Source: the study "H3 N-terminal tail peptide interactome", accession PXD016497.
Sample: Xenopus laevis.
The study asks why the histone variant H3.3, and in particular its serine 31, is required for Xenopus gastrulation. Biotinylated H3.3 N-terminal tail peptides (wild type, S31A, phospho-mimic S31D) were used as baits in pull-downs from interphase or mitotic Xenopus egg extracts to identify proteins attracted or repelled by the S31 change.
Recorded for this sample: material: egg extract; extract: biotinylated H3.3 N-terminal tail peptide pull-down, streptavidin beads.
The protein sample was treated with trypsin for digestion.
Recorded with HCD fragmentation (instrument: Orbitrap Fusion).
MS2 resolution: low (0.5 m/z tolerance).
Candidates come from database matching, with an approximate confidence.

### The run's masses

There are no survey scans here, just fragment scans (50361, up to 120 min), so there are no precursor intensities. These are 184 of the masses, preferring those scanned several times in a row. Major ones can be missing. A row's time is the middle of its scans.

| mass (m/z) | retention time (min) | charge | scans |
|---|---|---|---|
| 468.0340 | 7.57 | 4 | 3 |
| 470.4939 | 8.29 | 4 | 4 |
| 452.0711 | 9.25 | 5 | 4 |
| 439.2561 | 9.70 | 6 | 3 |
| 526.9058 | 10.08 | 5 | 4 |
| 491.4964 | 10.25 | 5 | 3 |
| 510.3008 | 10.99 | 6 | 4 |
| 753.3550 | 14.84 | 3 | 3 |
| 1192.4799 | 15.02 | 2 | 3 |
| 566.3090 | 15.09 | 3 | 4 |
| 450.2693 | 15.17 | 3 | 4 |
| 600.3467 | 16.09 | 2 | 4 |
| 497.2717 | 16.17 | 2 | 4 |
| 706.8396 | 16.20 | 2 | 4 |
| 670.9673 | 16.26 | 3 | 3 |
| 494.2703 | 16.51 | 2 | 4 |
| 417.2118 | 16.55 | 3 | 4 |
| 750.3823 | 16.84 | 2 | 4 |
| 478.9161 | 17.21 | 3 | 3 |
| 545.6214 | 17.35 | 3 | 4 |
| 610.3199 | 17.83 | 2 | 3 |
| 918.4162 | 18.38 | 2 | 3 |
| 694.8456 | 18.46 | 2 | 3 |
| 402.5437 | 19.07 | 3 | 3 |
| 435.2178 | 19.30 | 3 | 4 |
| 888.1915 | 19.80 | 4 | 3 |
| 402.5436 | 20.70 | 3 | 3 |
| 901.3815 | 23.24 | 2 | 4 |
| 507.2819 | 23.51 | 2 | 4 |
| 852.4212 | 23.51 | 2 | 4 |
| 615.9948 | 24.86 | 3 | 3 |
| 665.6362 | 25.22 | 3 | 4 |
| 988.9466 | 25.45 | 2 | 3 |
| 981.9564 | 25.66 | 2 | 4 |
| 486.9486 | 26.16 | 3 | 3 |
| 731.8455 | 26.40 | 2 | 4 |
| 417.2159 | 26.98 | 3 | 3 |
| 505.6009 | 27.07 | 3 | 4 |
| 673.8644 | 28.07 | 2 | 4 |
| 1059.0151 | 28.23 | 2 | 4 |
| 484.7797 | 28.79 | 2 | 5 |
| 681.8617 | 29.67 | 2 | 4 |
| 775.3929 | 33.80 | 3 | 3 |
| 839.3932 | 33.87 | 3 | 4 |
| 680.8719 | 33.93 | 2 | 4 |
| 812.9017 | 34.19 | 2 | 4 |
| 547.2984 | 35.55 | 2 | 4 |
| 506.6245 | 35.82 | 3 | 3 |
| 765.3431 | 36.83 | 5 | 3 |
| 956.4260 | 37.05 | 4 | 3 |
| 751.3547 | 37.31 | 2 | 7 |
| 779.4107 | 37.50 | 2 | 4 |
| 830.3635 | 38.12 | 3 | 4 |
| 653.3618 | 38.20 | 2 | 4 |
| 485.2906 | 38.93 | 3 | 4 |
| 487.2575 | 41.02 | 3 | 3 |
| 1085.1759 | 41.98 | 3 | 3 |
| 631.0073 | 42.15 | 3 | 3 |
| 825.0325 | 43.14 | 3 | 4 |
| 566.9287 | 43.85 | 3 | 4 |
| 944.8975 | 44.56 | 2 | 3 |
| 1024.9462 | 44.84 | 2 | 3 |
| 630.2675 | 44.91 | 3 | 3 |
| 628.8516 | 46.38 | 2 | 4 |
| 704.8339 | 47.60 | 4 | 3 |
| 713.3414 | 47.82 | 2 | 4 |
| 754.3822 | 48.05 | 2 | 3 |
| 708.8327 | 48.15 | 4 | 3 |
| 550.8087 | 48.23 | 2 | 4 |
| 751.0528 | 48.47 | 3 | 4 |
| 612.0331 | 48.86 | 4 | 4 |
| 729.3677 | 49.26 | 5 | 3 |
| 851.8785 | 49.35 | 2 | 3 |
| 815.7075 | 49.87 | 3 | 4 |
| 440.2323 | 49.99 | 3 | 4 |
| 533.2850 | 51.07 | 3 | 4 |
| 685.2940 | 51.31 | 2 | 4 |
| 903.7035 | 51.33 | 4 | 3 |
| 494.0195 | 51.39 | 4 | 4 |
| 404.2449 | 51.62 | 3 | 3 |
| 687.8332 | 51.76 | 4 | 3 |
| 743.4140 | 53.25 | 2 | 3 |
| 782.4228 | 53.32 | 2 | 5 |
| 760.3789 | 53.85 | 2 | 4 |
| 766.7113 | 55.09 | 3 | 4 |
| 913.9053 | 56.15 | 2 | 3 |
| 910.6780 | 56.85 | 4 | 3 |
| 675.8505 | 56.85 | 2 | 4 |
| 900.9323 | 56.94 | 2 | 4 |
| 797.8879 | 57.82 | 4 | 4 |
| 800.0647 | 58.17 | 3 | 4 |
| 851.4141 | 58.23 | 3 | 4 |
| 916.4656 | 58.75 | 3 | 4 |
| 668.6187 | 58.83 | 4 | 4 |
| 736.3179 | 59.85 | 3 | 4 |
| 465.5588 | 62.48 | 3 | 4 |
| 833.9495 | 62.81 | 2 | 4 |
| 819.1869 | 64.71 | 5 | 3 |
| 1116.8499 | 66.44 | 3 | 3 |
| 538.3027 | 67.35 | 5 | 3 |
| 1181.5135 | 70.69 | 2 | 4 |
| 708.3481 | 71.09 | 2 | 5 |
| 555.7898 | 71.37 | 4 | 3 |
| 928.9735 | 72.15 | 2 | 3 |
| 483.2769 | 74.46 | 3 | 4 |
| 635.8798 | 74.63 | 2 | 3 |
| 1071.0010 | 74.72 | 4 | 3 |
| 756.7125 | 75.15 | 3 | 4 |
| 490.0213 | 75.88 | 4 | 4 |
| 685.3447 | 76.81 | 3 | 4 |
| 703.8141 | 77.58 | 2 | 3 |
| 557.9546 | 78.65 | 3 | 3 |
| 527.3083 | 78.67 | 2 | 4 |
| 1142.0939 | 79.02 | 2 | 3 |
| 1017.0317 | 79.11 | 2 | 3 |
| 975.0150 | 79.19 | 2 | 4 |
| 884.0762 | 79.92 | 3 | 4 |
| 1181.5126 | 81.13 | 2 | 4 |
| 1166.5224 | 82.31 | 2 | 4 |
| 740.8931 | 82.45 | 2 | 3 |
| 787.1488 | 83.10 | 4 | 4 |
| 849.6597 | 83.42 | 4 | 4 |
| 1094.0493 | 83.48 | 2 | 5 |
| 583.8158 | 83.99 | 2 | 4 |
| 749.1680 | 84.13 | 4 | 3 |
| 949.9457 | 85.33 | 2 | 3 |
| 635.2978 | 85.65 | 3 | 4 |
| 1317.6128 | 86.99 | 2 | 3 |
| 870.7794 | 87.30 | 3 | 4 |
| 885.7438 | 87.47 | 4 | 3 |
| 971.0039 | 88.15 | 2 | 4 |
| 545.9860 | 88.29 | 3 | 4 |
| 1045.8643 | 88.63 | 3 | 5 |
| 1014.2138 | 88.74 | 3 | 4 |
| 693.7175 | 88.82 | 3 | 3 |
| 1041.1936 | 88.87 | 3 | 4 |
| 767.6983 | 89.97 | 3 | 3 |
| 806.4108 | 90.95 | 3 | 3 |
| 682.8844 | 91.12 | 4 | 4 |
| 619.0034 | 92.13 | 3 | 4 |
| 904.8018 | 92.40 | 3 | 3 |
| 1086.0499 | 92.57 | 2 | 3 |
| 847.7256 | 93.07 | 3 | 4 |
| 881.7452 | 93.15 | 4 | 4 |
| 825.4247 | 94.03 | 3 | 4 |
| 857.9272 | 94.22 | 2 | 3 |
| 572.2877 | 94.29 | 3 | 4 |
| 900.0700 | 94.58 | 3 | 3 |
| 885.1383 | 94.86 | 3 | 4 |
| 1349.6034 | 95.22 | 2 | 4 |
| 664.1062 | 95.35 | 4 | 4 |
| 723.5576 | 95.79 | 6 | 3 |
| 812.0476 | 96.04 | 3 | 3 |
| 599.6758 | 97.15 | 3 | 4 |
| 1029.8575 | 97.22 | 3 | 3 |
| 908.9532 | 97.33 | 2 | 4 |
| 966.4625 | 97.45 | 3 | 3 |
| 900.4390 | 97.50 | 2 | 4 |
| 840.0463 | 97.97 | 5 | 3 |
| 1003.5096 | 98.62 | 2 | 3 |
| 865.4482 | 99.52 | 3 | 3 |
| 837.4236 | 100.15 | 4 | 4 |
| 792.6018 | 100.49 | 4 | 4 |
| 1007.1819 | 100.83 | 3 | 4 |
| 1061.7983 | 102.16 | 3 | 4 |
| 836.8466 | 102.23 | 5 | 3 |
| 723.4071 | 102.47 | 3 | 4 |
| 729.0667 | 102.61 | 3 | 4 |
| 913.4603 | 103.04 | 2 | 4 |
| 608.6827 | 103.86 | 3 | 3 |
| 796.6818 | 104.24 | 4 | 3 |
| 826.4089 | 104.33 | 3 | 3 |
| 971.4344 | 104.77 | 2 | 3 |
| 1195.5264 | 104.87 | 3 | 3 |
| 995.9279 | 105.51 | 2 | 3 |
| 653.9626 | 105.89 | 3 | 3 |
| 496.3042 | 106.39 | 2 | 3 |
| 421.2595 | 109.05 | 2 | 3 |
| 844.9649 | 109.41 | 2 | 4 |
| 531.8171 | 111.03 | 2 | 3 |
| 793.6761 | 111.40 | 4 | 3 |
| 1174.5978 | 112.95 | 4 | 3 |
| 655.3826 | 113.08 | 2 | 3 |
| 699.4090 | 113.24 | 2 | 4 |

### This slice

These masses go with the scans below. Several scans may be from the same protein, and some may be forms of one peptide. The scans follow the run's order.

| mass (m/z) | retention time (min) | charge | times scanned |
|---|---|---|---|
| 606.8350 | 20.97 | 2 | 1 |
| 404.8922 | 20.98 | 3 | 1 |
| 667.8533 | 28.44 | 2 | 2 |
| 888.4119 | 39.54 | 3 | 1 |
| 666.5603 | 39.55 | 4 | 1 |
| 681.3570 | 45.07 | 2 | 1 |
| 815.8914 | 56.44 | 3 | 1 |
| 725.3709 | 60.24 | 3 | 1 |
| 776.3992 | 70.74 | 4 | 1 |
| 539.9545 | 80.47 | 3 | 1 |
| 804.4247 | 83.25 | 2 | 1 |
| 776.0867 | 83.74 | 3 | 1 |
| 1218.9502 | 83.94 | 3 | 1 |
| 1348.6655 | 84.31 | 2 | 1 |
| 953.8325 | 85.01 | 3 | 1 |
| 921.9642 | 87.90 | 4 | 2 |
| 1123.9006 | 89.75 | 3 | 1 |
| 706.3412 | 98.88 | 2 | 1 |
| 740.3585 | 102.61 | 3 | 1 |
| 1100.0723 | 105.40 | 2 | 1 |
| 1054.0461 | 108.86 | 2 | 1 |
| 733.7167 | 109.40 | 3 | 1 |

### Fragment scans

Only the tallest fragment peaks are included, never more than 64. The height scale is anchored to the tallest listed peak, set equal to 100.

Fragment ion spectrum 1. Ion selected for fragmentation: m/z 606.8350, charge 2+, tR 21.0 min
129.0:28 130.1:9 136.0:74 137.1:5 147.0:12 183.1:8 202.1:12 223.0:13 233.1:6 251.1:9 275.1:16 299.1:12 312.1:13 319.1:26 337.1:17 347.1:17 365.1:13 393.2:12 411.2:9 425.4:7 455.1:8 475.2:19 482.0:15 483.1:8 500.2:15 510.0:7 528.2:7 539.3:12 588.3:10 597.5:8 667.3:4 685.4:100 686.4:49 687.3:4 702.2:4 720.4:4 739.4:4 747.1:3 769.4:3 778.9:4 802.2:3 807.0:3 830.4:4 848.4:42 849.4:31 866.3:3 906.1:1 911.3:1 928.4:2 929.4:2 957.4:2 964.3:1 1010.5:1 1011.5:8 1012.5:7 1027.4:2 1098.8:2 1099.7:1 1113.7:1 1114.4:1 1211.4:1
Peak labels:
- y1+ +K, 147.0
- y2+ +K, 275.1
- y4+ +TV, 475.2
- y5+ +I, 588.3
- y6+ +P, 685.4
- y7+ +Y, 848.4
- y8+ +Y, 1011.5
- b3+ +GGS, 202.1
- b4+ +Y, 365.1
- b5+ +Y, 528.2
- y1-H2O+, 129.0
- y6-H2O+, 667.3
- y7-H2O+, 830.4
- b4-H2O+, 347.1
- b5-H2O+, 510.0
- b7-H2O+, 720.4
- a4+, 337.1
- precursor-H2O++, 597.5
- imm(Y), 136.0
- y6+ 13C, 686.4
Shortlist:
  GGSYYPITVKK [0.99]
Source protein: Methylcrotonoyl-CoA carboxylase beta chain, mitochondrial (mccc2.S, A2VD97)

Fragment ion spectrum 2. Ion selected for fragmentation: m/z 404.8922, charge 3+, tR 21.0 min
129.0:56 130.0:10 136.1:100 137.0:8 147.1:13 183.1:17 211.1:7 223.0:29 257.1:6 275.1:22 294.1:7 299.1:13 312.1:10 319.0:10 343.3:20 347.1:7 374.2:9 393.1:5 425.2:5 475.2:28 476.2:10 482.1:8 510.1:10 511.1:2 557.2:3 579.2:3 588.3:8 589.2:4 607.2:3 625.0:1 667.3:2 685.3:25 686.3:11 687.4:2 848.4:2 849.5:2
The same neutral mass as scan 1, in a different charge state and at about the same time. Recurring here: that scan's y1+, y2+, y4+, y5+, y6+ and y7+.
Peak labels:
- y1+ +K, 147.1
- y2+ +K, 275.1
- y3+ +V, 374.2
- y4+ +T, 475.2
- y5+ +I, 588.3
- y6+ +P, 685.3
- y6++, 343.3
- y7+ +Y, 848.4
- y7++, 425.2
- b4++, 183.1
- b6+ +YP, 625.0
- y1-H2O+, 129.0
- y2-H2O+, 257.1
- y6-H2O+, 667.3
- b4-H2O+, 347.1
- b5-H2O+, 510.1
- b6-H2O+, 607.2
- imm(Y), 136.1
- y4+ 13C, 476.2
- b5-H2O+ 13C, 511.1
- y6+ 13C, 686.3
- y7+ 13C, 849.5
Shortlist:
  GGSYYPITVKK [0.99]
Source protein: Methylcrotonoyl-CoA carboxylase beta chain, mitochondrial (mccc2.S, A2VD97)

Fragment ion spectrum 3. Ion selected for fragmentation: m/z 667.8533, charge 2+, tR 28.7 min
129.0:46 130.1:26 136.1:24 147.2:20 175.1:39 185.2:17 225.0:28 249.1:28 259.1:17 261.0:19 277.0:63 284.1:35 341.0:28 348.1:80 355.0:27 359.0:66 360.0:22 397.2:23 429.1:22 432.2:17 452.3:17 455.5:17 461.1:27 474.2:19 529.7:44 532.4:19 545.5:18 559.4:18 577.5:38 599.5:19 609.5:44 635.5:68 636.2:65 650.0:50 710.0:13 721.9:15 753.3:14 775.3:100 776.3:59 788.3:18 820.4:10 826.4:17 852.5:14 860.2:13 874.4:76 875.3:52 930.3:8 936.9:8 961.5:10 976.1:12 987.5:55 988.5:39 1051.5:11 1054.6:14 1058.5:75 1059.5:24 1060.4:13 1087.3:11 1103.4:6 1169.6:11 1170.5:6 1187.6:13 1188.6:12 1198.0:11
Peak labels:
- y1+ +R, 175.1
- y3+ +KE, 432.2
- y6+ +TEL, 775.3
- y7+ +V, 874.4
- y8+ +L, 987.5
- y9+ +A, 1058.5
- y9++, 529.7
- y10+ +E, 1187.6
- b2+ +M[+15.9949]E, 277.0
- b3+ +A, 348.1
- b4+ +L, 461.1
- y10-H2O+, 1169.6
- a2+, 249.1
- y6+ 13C, 776.3
- y7+ 13C, 875.3
- y8+ 13C, 988.5
- y9+ 13C, 1059.5
- y10+ 13C, 1188.6
Shortlist:
  M[+15.9949]EALVTELKER [0.99]
Source protein: Methylcrotonoyl-CoA carboxylase beta chain, mitochondrial (mccc2.S, A2VD97)

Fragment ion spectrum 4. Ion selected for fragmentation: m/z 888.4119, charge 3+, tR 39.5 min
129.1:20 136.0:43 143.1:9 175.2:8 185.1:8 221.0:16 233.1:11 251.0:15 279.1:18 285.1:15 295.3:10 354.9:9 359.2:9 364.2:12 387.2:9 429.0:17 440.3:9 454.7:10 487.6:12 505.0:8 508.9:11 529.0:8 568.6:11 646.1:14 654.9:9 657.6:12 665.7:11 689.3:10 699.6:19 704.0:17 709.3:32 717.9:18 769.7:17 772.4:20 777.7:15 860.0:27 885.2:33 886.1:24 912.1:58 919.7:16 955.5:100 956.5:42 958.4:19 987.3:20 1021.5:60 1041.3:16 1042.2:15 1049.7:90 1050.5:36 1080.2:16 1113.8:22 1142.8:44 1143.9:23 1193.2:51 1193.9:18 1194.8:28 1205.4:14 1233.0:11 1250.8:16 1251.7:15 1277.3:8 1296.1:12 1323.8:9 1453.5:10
Peak labels:
- y15++, 912.1
- y16++ +S, 955.5
- y18++ +GM, 1049.7
- y20++ +GE, 1142.8
- y21++ +T, 1193.2
- b2+ +YD, 279.1
- b16++, 885.2
- y1-H2O+, 129.1
- a2+, 251.0
- b18++ or y18-NH3++, 1041.3
- imm(Y), 136.0
Shortlist:
  YDTGEGMSPLAQMEEERREHVAK [0.90]
Source protein: Septin-7 (septin7, Q6GLZ5)

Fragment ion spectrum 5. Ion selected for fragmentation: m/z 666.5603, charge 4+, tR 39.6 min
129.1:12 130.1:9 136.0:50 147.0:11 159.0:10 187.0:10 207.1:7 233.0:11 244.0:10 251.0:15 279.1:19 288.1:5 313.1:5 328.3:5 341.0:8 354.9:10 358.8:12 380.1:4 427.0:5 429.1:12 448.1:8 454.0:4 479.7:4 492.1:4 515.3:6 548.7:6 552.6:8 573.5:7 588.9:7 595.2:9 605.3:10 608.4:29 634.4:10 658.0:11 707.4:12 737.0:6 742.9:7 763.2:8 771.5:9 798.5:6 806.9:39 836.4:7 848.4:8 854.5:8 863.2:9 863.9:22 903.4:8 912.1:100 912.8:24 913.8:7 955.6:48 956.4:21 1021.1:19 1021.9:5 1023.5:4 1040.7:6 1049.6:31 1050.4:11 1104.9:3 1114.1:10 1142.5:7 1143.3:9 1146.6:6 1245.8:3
Same neutral mass as scan 4, at another charge and at about the same time. Recurring here: that scan's b2+, y15++, y16++, y18++ and y20++.
Peak labels:
- y1+ +K, 147.0
- y11++, 707.4
- y12++ +Q, 771.5
- y13++ +A, 806.9
- y15++ +PL, 912.1
- y15+++, 608.4
- y16++ +S, 955.6
- y17++ +M, 1021.1
- y18++ +G, 1049.6
- y19++ +E, 1114.1
- y20++ +G, 1142.5
- b2+ +YD, 279.1
- b3+ +T, 380.1
- y1-H2O+, 129.1
- y14-H2O++, 854.5
- b6-H2O+, 605.3
- b11-H2O++, 552.6
- a2+, 251.0
- a6+, 595.2
- a10+, 1023.5
- imm(Y), 136.0
Shortlist:
  YDTGEGMSPLAQMEEERREHVAK [0.99]
Source protein: Septin-7 (septin7, Q6GLZ5)

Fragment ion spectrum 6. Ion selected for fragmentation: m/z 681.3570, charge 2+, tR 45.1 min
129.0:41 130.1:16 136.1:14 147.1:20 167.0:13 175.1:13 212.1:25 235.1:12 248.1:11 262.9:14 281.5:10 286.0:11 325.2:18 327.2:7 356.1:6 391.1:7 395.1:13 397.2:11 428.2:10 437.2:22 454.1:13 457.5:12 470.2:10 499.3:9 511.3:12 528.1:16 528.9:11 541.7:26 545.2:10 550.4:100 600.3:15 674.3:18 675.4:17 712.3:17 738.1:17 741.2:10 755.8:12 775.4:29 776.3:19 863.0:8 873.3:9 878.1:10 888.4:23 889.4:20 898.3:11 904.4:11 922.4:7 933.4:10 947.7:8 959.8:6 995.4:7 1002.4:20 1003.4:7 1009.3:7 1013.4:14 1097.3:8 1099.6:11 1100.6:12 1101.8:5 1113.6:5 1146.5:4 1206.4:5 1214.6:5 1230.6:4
Peak labels:
- y1+ +R, 175.1
- y4+ +QPQ, 528.1
- y8+, 1002.4
- y9+ +P, 1099.6
- y9++, 550.4
- y10+ +M, 1230.6
- b2+ +MM, 262.9
- y2-NH3+, 286.0
- y4-NH3+, 511.3
- a2+, 235.1
- y8+ 13C, 1003.4
Shortlist:
  MMPLLTFQPQR [0.99]
Source protein: P2X purinoreceptor 7 intracellular domain-containing protein (XELAEV_18031069mg, A0A974CLX6)

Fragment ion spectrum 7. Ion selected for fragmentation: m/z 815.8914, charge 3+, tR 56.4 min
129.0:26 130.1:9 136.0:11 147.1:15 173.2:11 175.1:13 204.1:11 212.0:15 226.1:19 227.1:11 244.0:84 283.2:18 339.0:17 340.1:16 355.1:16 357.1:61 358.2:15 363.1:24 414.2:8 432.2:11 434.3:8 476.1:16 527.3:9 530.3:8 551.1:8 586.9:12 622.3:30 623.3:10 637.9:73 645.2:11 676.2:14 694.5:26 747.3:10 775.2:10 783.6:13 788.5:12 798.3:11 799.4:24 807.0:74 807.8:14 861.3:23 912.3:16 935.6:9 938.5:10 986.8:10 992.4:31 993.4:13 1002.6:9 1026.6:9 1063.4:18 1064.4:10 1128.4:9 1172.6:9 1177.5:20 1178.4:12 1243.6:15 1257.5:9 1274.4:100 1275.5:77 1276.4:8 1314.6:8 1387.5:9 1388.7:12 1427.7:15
Peak labels: no assignments
Shortlist: no confident match

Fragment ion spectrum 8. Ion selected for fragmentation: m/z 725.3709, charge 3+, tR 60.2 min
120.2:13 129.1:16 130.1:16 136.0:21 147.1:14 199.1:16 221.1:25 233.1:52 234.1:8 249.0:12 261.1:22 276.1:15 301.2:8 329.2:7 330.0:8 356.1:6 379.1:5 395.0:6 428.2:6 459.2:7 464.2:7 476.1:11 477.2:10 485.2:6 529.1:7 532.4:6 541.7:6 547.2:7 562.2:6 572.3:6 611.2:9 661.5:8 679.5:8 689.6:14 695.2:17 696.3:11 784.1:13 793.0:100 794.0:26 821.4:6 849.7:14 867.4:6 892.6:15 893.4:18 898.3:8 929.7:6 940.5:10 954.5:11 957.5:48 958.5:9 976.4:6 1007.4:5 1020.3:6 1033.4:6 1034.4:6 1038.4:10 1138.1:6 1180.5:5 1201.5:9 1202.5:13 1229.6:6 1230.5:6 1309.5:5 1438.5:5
Peak labels:
- y1+ +K, 147.1
- y2+ +E, 276.1
- y4+ +AE, 476.1
- y10+, 1229.6
- y13++ +PEE, 793.0
- y15++ +SL, 893.4
- y16++ +E, 957.5
- b2+ +FL, 261.1
- b10+, 1202.5
- y1-H2O+, 129.1
- y8-H2O+, 954.5
- y9-H2O++, 541.7
- a2+, 233.1
- b14++ or y14++, 849.7
Shortlist:
  FLESLPEEEQQRVLAEEK [0.99]
Source protein: Nucleolar transcription factor 1-A (ubtf-a, P25979)

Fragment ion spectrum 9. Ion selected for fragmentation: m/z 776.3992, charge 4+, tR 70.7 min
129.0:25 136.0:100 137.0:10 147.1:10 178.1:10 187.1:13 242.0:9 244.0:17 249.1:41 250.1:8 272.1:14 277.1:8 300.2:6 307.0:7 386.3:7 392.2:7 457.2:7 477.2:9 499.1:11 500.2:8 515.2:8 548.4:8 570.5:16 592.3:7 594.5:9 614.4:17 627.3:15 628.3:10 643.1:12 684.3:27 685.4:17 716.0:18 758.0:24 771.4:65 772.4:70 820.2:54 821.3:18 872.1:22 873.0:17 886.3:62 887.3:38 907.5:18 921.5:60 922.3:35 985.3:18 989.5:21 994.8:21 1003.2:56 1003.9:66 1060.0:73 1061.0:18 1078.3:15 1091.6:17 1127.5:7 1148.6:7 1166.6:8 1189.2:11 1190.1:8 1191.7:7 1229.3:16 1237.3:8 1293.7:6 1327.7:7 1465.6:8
Peak labels:
- y2+ +PR, 272.1
- y4+ +NL, 499.1
- y6+ +GA, 627.3
- y7+ +G, 684.3
- y8+ +S, 771.4
- y8++, 386.3
- y9+ +D, 886.3
- y10+ +V, 985.3
- y27+++, 989.5
- b14++, 820.2
- b15++ +C, 872.1
- b16++ +V, 921.5
- b17++ +Y, 1003.2
- b18++ +L, 1060.0
- b20++ +VD, 1166.6
- b24-H2O++, 1293.7
- imm(Y), 136.0
- y9+ 13C, 887.3
Shortlist:
  HLRAQEIAMQNHLPCVYLVDSGGANLPR [0.99]
Source protein: Methylcrotonoyl-CoA carboxylase beta chain, mitochondrial (mccc2.S, A2VD97)

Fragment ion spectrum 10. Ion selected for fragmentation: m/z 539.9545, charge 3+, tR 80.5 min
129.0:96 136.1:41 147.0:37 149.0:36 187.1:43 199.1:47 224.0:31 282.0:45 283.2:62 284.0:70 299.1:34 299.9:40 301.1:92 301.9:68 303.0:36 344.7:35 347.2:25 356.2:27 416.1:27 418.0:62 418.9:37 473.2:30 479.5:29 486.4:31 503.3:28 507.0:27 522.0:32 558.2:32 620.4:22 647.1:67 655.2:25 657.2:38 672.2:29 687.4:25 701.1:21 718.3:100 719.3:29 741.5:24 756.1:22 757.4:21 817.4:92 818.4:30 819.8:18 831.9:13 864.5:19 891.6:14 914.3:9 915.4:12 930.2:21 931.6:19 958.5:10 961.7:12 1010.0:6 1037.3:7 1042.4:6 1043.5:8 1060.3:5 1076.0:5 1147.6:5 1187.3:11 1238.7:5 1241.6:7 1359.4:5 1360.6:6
Peak labels:
- y1+ +K, 147.0
- y3+ +TV, 347.2
- y4+ +A, 418.0
- y6+ +ND, 647.1
- y7+ +A, 718.3
- y8+ +V, 817.4
- y9+ +I, 930.2
- y10+ +L, 1043.5
- y10++, 522.0
- b2+ +VS, 187.1
- b10++, 486.4
- y1-H2O+, 129.0
- y7-NH3+, 701.1
- y7+ 13C, 719.3
- y8+ 13C, 818.4
Shortlist:
  VSGVECLIVANDATVK [0.99]
Source protein: Methylcrotonoyl-CoA carboxylase beta chain, mitochondrial (mccc2.S, A2VD97)

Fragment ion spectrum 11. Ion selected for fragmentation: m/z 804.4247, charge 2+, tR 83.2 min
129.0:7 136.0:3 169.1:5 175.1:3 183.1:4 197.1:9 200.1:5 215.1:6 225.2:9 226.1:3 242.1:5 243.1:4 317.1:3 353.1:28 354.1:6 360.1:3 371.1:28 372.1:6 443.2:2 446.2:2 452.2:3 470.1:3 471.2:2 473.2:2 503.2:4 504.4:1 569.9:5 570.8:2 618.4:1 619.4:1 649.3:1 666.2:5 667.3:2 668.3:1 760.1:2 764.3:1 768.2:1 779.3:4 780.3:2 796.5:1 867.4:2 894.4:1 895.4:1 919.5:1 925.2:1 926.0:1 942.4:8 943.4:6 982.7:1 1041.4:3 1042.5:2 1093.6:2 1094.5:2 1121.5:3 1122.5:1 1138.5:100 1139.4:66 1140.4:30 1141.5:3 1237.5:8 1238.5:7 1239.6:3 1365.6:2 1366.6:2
Peak labels:
- y1+ +R, 175.1
- y3+ +AA, 317.1
- y4+ +E, 446.2
- y5+ +G, 503.2
- y7+ +LY, 779.3
- y9+ +VY, 1041.4
- y10+ +P, 1138.5
- y10++, 569.9
- y11+ +V, 1237.5
- y12+ +Q, 1365.6
- b3+ +ELQ, 371.1
- b4+ +V, 470.1
- y10-NH3+, 1121.5
- b2-H2O+, 225.2
- b3-H2O+, 353.1
- b4-H2O+, 452.2
- a2+, 215.1
- imm(Y), 136.0
- b3+ 13C, 372.1
- y5+ 13C, 504.4
- y7+ 13C, 780.3
- y9+ 13C, 1042.5
- y10-NH3+ 13C, 1122.5
- y10+ 13C, 1139.4
- y11+ 13C, 1238.5
- y12+ 13C, 1366.6
Shortlist:
  ELQVPVYLYGEAAR [0.99]
Source protein: Formimidoyltransferase-cyclodeaminase (XELAEV_18044802mg, A0A974BZQ9)

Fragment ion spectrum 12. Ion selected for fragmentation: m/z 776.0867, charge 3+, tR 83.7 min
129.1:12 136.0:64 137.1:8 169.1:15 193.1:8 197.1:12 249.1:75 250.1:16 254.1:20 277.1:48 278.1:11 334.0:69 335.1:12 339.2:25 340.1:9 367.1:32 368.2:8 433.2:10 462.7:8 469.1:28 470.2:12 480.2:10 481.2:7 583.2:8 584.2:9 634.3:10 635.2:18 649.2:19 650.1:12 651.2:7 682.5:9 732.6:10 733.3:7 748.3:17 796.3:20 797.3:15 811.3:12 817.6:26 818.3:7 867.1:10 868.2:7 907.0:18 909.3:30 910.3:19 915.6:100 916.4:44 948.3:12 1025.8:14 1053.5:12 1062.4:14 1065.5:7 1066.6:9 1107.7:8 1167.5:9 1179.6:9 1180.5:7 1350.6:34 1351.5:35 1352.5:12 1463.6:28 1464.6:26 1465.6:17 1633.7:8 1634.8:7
Peak labels:
- y4+, 433.2
- y6+ +SE, 649.2
- y7+ +F, 796.3
- y8+ +L, 909.3
- y10+ +GV, 1065.5
- y11+ +N, 1179.6
- y13+ +GN, 1350.6
- y14+ +I, 1463.6
- y16+ +GI, 1633.7
- y16++, 817.6
- y17++ +V, 867.1
- y18++ +P, 915.6
- b2+ +IY, 277.1
- b3+ +G, 334.0
- b7-NH3+, 733.3
- a2+, 249.1
- a4+, 469.1
- y14++ or y21-H2O+++, 732.6
- imm(Y), 136.0
- y8+ 13C, 910.3
- y11+ 13C, 1180.5
- y13+ 13C, 1351.5
- y14+ 13C, 1464.6
- y16+ 13C, 1634.8
Shortlist:
  IYGYPVGIIGNNGVLFSESAKK [0.99]
Source protein: a variant or close relative of Methylcrotonoyl-CoA carboxylase beta chain, mitochondrial (mccc2.S, A2VD97)

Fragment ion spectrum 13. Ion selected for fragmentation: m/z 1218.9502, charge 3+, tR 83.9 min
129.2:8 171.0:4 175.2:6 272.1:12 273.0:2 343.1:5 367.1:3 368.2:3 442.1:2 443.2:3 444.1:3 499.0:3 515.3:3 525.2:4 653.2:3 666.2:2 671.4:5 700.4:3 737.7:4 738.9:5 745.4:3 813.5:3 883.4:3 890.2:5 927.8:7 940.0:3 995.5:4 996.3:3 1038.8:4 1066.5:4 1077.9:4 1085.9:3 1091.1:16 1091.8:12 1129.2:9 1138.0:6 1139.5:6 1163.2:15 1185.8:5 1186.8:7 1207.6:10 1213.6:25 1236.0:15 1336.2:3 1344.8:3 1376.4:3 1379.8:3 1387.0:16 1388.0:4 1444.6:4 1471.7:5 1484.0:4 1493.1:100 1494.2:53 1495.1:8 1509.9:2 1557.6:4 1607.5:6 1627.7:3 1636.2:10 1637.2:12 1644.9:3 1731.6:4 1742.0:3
Peak labels:
- y1+ +R, 175.2
- y18++, 1138.0
- y20++ +PV, 1236.0
- y23++ +SNT, 1387.0
- y25++ +PD, 1493.1
- y27++ +TK, 1607.5
- y28++ +G, 1636.2
- b2+ +VA, 171.0
- b3+ +T, 272.1
- b7+, 671.4
- b9+ +PD, 883.4
- b12+ +SNT, 1185.8
- a6+, 515.3
- b20++ or y28+++, 1091.1
Shortlist:
  VATIGTKPDSNTPVYQESYERMEALVTELKER [0.90]
Source protein: Methylcrotonoyl-CoA carboxylase beta chain, mitochondrial (mccc2.S, A2VD97)

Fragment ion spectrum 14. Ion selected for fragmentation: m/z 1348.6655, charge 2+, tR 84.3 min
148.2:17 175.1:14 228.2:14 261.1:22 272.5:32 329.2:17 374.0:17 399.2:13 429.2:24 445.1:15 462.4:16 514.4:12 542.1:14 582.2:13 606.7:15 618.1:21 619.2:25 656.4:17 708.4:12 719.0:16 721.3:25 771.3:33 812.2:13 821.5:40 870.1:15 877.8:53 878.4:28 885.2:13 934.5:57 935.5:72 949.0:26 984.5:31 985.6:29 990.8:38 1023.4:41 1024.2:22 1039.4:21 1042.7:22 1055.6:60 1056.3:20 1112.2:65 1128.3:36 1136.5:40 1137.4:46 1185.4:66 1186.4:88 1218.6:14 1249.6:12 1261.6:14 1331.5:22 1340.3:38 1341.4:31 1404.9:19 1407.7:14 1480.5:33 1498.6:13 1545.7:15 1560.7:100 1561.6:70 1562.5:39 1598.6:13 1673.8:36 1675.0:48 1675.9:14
Peak labels:
- y1+ +R, 175.1
- y8+, 771.3
- y12+, 1261.6
- y15+ +PCV, 1560.7
- y16+ +L, 1673.8
- y21++, 1128.3
- y23++ +EI, 1249.6
- b3+ +AQE, 329.2
- b9+, 1023.4
- b10+ +L, 1136.5
- b14+, 1598.6
- a13+, 1407.7
- b9+ 13C, 1024.2
- y15+ 13C, 1561.6
Shortlist:
  AQEIAMQNHLPCVYLVDSGGANLPR [0.90]
Source protein: Methylcrotonoyl-CoA carboxylase beta chain, mitochondrial (mccc2.S, A2VD97)

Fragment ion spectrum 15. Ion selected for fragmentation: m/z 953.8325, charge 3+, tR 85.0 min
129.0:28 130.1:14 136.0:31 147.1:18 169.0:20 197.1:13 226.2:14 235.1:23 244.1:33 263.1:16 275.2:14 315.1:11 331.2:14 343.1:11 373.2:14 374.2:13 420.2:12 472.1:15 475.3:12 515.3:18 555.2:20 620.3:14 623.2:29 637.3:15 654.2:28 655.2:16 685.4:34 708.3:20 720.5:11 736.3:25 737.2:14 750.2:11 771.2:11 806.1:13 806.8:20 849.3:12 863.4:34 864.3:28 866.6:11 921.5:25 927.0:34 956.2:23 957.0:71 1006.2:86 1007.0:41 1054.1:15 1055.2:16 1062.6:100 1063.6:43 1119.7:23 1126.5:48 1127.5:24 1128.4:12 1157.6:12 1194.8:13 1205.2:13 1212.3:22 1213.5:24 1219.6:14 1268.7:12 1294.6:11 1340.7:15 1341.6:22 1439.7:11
Against scan 1, this peptide measures about 1646.82 Da heavier. Recurring here: scan 1's y1+, y2+, y4+ and y6+.
Peak labels:
- y1+ +K, 147.1
- y2+ +K, 275.2
- y3+ +V, 374.2
- y4+ +T, 475.3
- y6+ +PI, 685.4
- y12+, 1340.7
- y13+ +V, 1439.7
- y13++, 720.5
- y14++ +T, 771.2
- y15++ +A, 806.8
- y19++, 1006.2
- y20++ +I, 1062.6
- y22++ +C[+47.9847]L, 1194.8
- b3+ +VSG, 244.1
- b4+ +V, 343.1
- b5+ +E, 472.1
- b6+ +C[+47.9847], 623.2
- b7+ +L, 736.3
- b8+ +I, 849.3
- b2-H2O+, 169.0
- a7+, 708.3
- imm(Y), 136.0
- b7+ 13C, 737.2
Shortlist:
  VSGVEC[+47.9847]LIVANDATVKGGSYYPITVKK [0.90]
Source protein: Methylcrotonoyl-CoA carboxylase beta chain, mitochondrial (mccc2.S, A2VD97)

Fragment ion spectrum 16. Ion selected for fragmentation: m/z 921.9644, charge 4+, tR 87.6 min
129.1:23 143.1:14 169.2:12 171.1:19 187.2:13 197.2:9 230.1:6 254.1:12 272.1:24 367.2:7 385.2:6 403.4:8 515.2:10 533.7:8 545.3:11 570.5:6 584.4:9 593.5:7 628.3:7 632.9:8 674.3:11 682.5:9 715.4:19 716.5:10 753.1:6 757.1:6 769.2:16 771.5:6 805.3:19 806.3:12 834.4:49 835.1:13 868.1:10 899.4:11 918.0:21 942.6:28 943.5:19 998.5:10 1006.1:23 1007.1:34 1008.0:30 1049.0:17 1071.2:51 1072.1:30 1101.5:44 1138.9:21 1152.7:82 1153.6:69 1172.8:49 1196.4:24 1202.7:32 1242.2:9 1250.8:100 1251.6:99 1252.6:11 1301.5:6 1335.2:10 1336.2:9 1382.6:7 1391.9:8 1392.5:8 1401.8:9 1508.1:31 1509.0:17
Peak labels:
- y4+, 545.3
- y5+ +E, 674.3
- y12++, 753.1
- y16++, 1007.1
- y17++ +Q, 1071.2
- y18++ +Y, 1152.7
- y20++ +PV, 1250.8
- y20+++, 834.4
- y21++ +T, 1301.5
- y21+++, 868.1
- y23++ +SN, 1401.8
- y25++ +PD, 1508.1
- y29+++, 1138.9
- b2+ +VA, 171.1
- b3+ +T, 272.1
- b4+ +I, 385.2
- b12++, 593.5
- b3-H2O+, 254.1
- b4-H2O+, 367.2
- a2+, 143.1
- y15++ or a10+, 942.6
Shortlist:
  VATIGTKPDSNTPVYQESYERM[+15.9949]E[+14.0157]ALVTELKER [0.25]
  VATIGTKPDSNTPVYQESYER[+14.0157]M[+15.9949]EALVTELKER [0.25]
  VATIGTKPDSNTPVYQESYE[+14.0157]RM[+15.9949]EALVTELKER [0.15]
  VATIGTKPDSNTPVYQESYERM[+15.9949]EALVTE[+14.0157]LKER [0.15]
The doubt is over which residue is modified.
Source protein: Methylcrotonoyl-CoA carboxylase beta chain, mitochondrial (mccc2.S, A2VD97), if the peptide is right

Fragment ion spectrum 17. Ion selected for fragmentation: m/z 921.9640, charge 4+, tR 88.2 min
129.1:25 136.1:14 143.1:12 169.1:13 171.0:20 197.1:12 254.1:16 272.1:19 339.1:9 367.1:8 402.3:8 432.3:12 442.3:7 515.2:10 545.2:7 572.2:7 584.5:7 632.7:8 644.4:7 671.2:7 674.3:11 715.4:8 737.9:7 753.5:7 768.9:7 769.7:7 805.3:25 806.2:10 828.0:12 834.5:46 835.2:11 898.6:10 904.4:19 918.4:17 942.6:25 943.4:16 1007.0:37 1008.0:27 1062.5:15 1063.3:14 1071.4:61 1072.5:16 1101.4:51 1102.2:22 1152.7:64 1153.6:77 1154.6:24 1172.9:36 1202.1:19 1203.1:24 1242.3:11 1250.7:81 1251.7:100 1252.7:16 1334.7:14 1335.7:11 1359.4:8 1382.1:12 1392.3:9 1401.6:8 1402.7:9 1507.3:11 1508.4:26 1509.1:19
Peak labels:
- y3+ +KER, 432.3
- y4+ +L, 545.2
- y5+ +E, 674.3
- y11+, 1334.7
- y16++, 1007.0
- y17++ +Q, 1071.4
- y18++ +Y, 1152.7
- y18+++, 768.9
- y19++ +V, 1202.1
- y20++ +P, 1250.7
- y20+++, 834.5
- y23++ +SNT, 1401.6
- b2+ +VA, 171.0
- b3+ +T, 272.1
- b5+ +IG, 442.3
- b7+ +TK, 671.2
- b3-H2O+, 254.1
- a2+, 143.1
- y15++ or a10+, 942.6
- imm(Y), 136.1
- y11+ 13C, 1335.7
Shortlist:
  VATIGTKPDSNTPVYQESYE[+14.0157]RM[+15.9949]EALVTELKER [0.35]
  VATIGTKPDSNTPVYQESYER[+14.0157]M[+15.9949]EALVTELKER [0.35]
  VATIGTKPDSNTPVYQESYERM[+15.9949]EALVTE[+14.0157]LKER [0.10]
The doubt is over which residue is modified.
Source protein: Methylcrotonoyl-CoA carboxylase beta chain, mitochondrial (mccc2.S, A2VD97), if the peptide is right

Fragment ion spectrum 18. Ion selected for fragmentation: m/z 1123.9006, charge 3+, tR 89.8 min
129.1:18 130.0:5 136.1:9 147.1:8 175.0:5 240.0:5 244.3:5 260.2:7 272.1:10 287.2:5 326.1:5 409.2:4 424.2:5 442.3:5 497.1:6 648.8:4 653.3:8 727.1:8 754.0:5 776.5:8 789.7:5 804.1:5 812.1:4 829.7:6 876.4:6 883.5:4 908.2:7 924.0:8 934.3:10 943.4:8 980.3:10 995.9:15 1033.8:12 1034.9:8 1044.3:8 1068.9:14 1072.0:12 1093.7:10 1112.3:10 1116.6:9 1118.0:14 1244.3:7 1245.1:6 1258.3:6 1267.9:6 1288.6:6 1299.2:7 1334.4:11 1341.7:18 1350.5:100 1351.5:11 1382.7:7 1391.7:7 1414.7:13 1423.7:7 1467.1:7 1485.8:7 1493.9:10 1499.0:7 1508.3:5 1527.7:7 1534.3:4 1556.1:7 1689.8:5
Relative to scan 13, this peptide measures about 285.15 Da lighter. Recurring here: that scan's b3+ and b9+. Shifted by that mass, divided by the ion's charge: scan 13's y23++ to 1244.3 (y21++ here), y25++ to 1350.5 (y23++ here).
Peak labels:
- y1+ +K, 147.1
- y2+ +L, 260.2
- y17++, 1044.3
- y21++, 1244.3
- y23++ +PD, 1350.5
- y24++ +K, 1414.7
- y24+++, 943.4
- y26+++ +GT, 995.9
- b3+ +VAT, 272.1
- b5+ +IG, 442.3
- b9+, 883.5
- b23++, 1299.2
- b24++ +A, 1334.4
- b28++, 1556.1
- y1-H2O+, 129.1
- b5-H2O+, 424.2
- a3+, 244.3
- y27+++ or y9+, 1033.8
- precursor-H2O+++, 1118.0
- imm(Y), 136.1
Shortlist:
  VATIGTKPDSNTPVYQESYERMEALVTELK [0.90]
Source protein: Methylcrotonoyl-CoA carboxylase beta chain, mitochondrial (mccc2.S, A2VD97)

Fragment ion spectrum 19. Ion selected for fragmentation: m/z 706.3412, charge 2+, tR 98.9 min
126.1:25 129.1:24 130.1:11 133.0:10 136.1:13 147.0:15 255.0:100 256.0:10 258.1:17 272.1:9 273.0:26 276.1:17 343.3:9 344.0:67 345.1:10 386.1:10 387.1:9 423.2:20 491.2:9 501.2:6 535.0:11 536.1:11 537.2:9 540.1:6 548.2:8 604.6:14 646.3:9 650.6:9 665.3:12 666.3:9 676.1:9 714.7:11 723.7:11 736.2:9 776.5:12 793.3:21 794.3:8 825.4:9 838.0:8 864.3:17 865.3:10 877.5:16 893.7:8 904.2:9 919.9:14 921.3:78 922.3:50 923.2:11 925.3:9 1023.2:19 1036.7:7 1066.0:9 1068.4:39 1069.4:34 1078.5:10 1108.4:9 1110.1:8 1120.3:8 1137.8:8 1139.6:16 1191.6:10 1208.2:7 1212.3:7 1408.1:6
Peak labels:
- y1+ +K, 147.0
- y2+ +E, 276.1
- y3+ +F, 423.2
- y4+ +L, 536.1
- y5+ +E, 665.3
- y6+ +Q, 793.3
- y7+ +A, 864.3
- y8+ +G, 921.3
- y9+ +F, 1068.4
- y9++, 535.0
- y10+ +A, 1139.6
- b2+ +[+42.0106]-TE, 273.0
- b3+ +A, 344.0
- b4+ +F, 491.2
- b5+ +G, 548.2
- y1-H2O+, 129.1
- y2-H2O+, 258.1
- b2-H2O+, 255.0
- a10+, 1108.4
- y6+ 13C, 794.3
- y7+ 13C, 865.3
- y8+ 13C, 922.3
Shortlist:
  [+42.0106]-TEAFGAQELFEK [0.99]
Source protein: RNMT-activating mini protein (XELAEV_18018269mg, A0A974DEQ8)

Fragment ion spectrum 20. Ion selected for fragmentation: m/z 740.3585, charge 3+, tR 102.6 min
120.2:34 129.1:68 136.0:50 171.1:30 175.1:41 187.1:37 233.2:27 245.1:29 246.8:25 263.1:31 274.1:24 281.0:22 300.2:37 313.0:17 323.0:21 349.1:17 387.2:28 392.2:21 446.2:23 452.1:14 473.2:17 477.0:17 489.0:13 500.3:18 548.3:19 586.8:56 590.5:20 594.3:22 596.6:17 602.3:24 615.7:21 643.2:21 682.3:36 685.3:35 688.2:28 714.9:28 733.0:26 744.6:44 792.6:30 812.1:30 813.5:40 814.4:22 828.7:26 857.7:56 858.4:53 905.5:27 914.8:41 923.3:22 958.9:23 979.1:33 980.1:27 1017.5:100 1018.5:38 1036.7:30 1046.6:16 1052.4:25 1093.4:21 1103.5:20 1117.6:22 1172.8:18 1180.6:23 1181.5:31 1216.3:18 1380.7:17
Peak labels:
- y1+ +R, 175.1
- y3+ +SS, 349.1
- y9+, 1172.8
- y9++, 586.8
- y12++ +LSD, 744.6
- y14++ +NL, 857.7
- y15++ +I, 914.8
- y16++ +E, 979.1
- y17++ +D, 1036.7
- b2+ +FD, 263.1
- b3+ +E, 392.2
- y4-H2O+, 446.2
- y15-H2O++, 905.5
- b5-NH3+, 602.3
- y2-NH3+ or b2-H2O+, 245.1
- y6-H2O+ or y11++, 688.2
- imm(F), 120.2
- imm(Y), 136.0
Shortlist:
  FDEINLLSDYRFLEDSSR [0.99]
Source protein: Box C/D snoRNA protein 1 (znhit6.S, A0A8J0V263)

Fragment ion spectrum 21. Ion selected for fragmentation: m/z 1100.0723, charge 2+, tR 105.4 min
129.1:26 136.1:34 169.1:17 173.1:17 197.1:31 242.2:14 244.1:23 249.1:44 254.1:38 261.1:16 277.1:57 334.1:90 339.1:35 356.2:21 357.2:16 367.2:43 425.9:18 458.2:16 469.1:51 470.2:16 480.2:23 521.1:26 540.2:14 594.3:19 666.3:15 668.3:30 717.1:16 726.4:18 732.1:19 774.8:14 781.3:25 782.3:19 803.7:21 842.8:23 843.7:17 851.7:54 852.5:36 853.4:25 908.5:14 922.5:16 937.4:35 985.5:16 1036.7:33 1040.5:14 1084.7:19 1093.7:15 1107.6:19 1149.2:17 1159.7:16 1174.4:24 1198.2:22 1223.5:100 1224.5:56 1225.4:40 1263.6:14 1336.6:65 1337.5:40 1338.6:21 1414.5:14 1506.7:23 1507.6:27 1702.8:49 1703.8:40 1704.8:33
Compared with scan 12, the neutral mass is about 127.11 Da lighter. Shared peaks include that scan's b2+ and b3+. Moved by the same mass, divided by the ion's charge: that scan's y13+ to 1223.5 (y12+ here), y14+ to 1336.6 (y13+ here), y16+ to 1506.7 (y15+ here), y17++ to 803.7 (y16++ here).
Peak labels:
- y5+, 521.1
- y6+ +F, 668.3
- y7+ +L, 781.3
- y9+ +GV, 937.4
- y12+ +GNN[+0.9840], 1223.5
- y13+ +I, 1336.6
- y15+ +GI, 1506.7
- y16++ +V, 803.7
- y17+ +P, 1702.8
- b2+ +IY, 277.1
- b3+ +G, 334.1
- b5+ +YP, 594.3
- y1-H2O+, 129.1
- b4-NH3+, 480.2
- a2+, 249.1
- imm(Y), 136.1
- y12+ 13C, 1224.5
- y13+ 13C, 1337.5
- y15+ 13C, 1507.6
- y17+ 13C, 1703.8
Shortlist:
  IYGYPVGIIGNN[+0.9840]GVLFSESAK [0.90]
  IYGYPVGIIGN[+0.9840]NGVLFSESAK [0.05]
The doubt is over which residue is modified.
Source protein: a variant or close relative of Methylcrotonoyl-CoA carboxylase beta chain, mitochondrial (mccc2.S, A2VD97)

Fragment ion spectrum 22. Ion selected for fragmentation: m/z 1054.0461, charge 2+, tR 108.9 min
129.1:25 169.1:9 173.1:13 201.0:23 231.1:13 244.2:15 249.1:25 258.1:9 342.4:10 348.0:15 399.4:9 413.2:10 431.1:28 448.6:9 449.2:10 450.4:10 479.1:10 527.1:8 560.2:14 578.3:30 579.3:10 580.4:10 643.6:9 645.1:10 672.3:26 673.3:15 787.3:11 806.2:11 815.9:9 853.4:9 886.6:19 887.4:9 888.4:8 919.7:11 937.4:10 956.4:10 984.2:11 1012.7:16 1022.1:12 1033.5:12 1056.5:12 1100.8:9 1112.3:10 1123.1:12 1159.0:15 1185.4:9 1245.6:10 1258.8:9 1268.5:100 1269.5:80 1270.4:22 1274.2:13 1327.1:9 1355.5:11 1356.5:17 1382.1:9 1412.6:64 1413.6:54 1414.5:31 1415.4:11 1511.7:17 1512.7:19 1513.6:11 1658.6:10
Peak labels:
- y7+, 672.3
- y8+ +D, 787.3
- y11+ +AVV, 1056.5
- y13+ +PD, 1268.5
- y14+ +S, 1355.5
- y15+ +G, 1412.6
- y16+ +V, 1511.7
- b2+ +TV, 201.0
- b3+ +F, 348.0
- b4+ +T, 449.2
- y4-H2O+, 413.2
- b5-H2O+, 578.3
- b10-H2O+, 1033.5
- a2+, 173.1
- y4+ or b4-H2O+, 431.1
- b5-H2O+ 13C, 579.3
- y13+ 13C, 1269.5
- y15+ 13C, 1413.6
- y16+ 13C, 1512.7
Shortlist:
  TVFTFVGSPDAVVDGALNAAR [0.99]
Source protein: Formimidoyltransferase-cyclodeaminase (XELAEV_18044802mg, A0A974BZQ9)

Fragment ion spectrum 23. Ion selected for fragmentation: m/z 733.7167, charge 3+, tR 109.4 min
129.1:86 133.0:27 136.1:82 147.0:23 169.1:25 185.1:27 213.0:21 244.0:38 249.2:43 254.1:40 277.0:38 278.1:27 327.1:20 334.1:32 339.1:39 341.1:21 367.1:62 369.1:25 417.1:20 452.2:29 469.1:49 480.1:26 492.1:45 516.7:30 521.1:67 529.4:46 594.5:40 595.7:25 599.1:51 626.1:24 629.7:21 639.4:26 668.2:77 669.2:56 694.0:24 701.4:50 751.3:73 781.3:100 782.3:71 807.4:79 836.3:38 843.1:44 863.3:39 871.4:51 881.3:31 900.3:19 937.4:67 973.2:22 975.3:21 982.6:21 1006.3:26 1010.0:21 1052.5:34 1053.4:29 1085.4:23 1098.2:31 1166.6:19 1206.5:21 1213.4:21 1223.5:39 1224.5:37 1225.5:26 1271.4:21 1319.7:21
The same neutral mass as scan 21, in a different charge state, but 4 min later. The peaks in common include that scan's b2+, b3+, y5+, y6+, y7+, y9+ and y12+.
Peak labels:
- y1+ +K, 147.0
- y5+, 521.1
- y6+ +F, 668.2
- y7+ +L, 781.3
- y9+ +GV, 937.4
- y10+ +N[+0.9840], 1052.5
- y11+ +N, 1166.6
- y12+ +G, 1223.5
- b2+ +IY, 277.0
- b3+ +G, 334.1
- b8+, 863.3
- b13+, 1319.7
- y1-H2O+, 129.1
- y4-NH3+, 417.1
- y12-NH3+, 1206.5
- b19-H2O++, 982.6
- a2+ or b4++, 249.2
- y9++ or a4+, 469.1
- imm(Y), 136.1
- y10+ 13C, 1053.4
- y12+ 13C, 1224.5
Shortlist:
  IYGYPVGIIGNN[+0.9840]GVLFSESAK [0.95]
Source protein: a variant or close relative of Methylcrotonoyl-CoA carboxylase beta chain, mitochondrial (mccc2.S, A2VD97)

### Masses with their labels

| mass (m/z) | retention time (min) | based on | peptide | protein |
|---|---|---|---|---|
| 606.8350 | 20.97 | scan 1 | GGSYYPITVKK | mccc2.S |
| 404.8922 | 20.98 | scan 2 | GGSYYPITVKK | mccc2.S |
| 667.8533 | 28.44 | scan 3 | M[+15.9949]EALVTELKER | mccc2.S |
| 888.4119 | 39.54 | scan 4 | YDTGEGMSPLAQMEEERREHVAK | septin7 |
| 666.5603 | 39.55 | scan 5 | YDTGEGMSPLAQMEEERREHVAK | septin7 |
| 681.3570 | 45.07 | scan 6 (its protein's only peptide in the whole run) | MMPLLTFQPQR | P2X purinoreceptor 7 intracellular domain-containing protein (A0A974CLX6) (rests on one peptide) |
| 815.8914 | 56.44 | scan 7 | not assigned | - |
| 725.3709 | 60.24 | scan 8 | FLESLPEEEQQRVLAEEK | ubtf-a |
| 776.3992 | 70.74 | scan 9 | HLRAQEIAMQNHLPCVYLVDSGGANLPR | mccc2.S |
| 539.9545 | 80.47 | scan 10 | VSGVECLIVANDATVK | mccc2.S |
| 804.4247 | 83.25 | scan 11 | ELQVPVYLYGEAAR | Formimidoyltransferase-cyclodeaminase (A0A974BZQ9) |
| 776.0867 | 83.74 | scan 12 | IYGYPVGIIGNNGVLFSESAKK | a variant or close relative of mccc2.S |
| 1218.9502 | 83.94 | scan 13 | VATIGTKPDSNTPVYQESYERMEALVTELKER | mccc2.S |
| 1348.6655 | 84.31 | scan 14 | AQEIAMQNHLPCVYLVDSGGANLPR | mccc2.S |
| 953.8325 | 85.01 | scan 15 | VSGVEC[+47.9847]LIVANDATVKGGSYYPITVKK | mccc2.S |
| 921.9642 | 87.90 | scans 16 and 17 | VATIGTKPDSNTPVYQESYE[+14.0157]RM[+15.9949]EALVTELKER (only a guess) | mccc2.S, if the peptide is right |
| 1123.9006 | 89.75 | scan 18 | VATIGTKPDSNTPVYQESYERMEALVTELK | mccc2.S |
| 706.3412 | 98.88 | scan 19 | [+42.0106]-TEAFGAQELFEK | RNMT-activating mini protein (A0A974DEQ8) |
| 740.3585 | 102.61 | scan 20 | FDEINLLSDYRFLEDSSR | znhit6.S |
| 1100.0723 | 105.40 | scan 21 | IYGYPVGIIGNN[+0.9840]GVLFSESAK (site uncertain) | a variant or close relative of mccc2.S |
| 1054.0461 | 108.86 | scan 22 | TVFTFVGSPDAVVDGALNAAR | Formimidoyltransferase-cyclodeaminase (A0A974BZQ9) |
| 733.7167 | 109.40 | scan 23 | IYGYPVGIIGNN[+0.9840]GVLFSESAK | a variant or close relative of mccc2.S |

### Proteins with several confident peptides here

- Scans 1, 2, 3, 9, 10, 12, 13, 14, 15, 18, 21 and 23: 10 peptides of Methylcrotonoyl-CoA carboxylase beta chain, mitochondrial (mccc2.S, A2VD97) or of its close relatives. Scans 16 and 17 may belong here too.
- Scans 11 and 22: 2 peptides of Formimidoyltransferase-cyclodeaminase (XELAEV_18044802mg, A0A974BZQ9). These scans cover residues 47-67 and 118-131 of its 551 residues.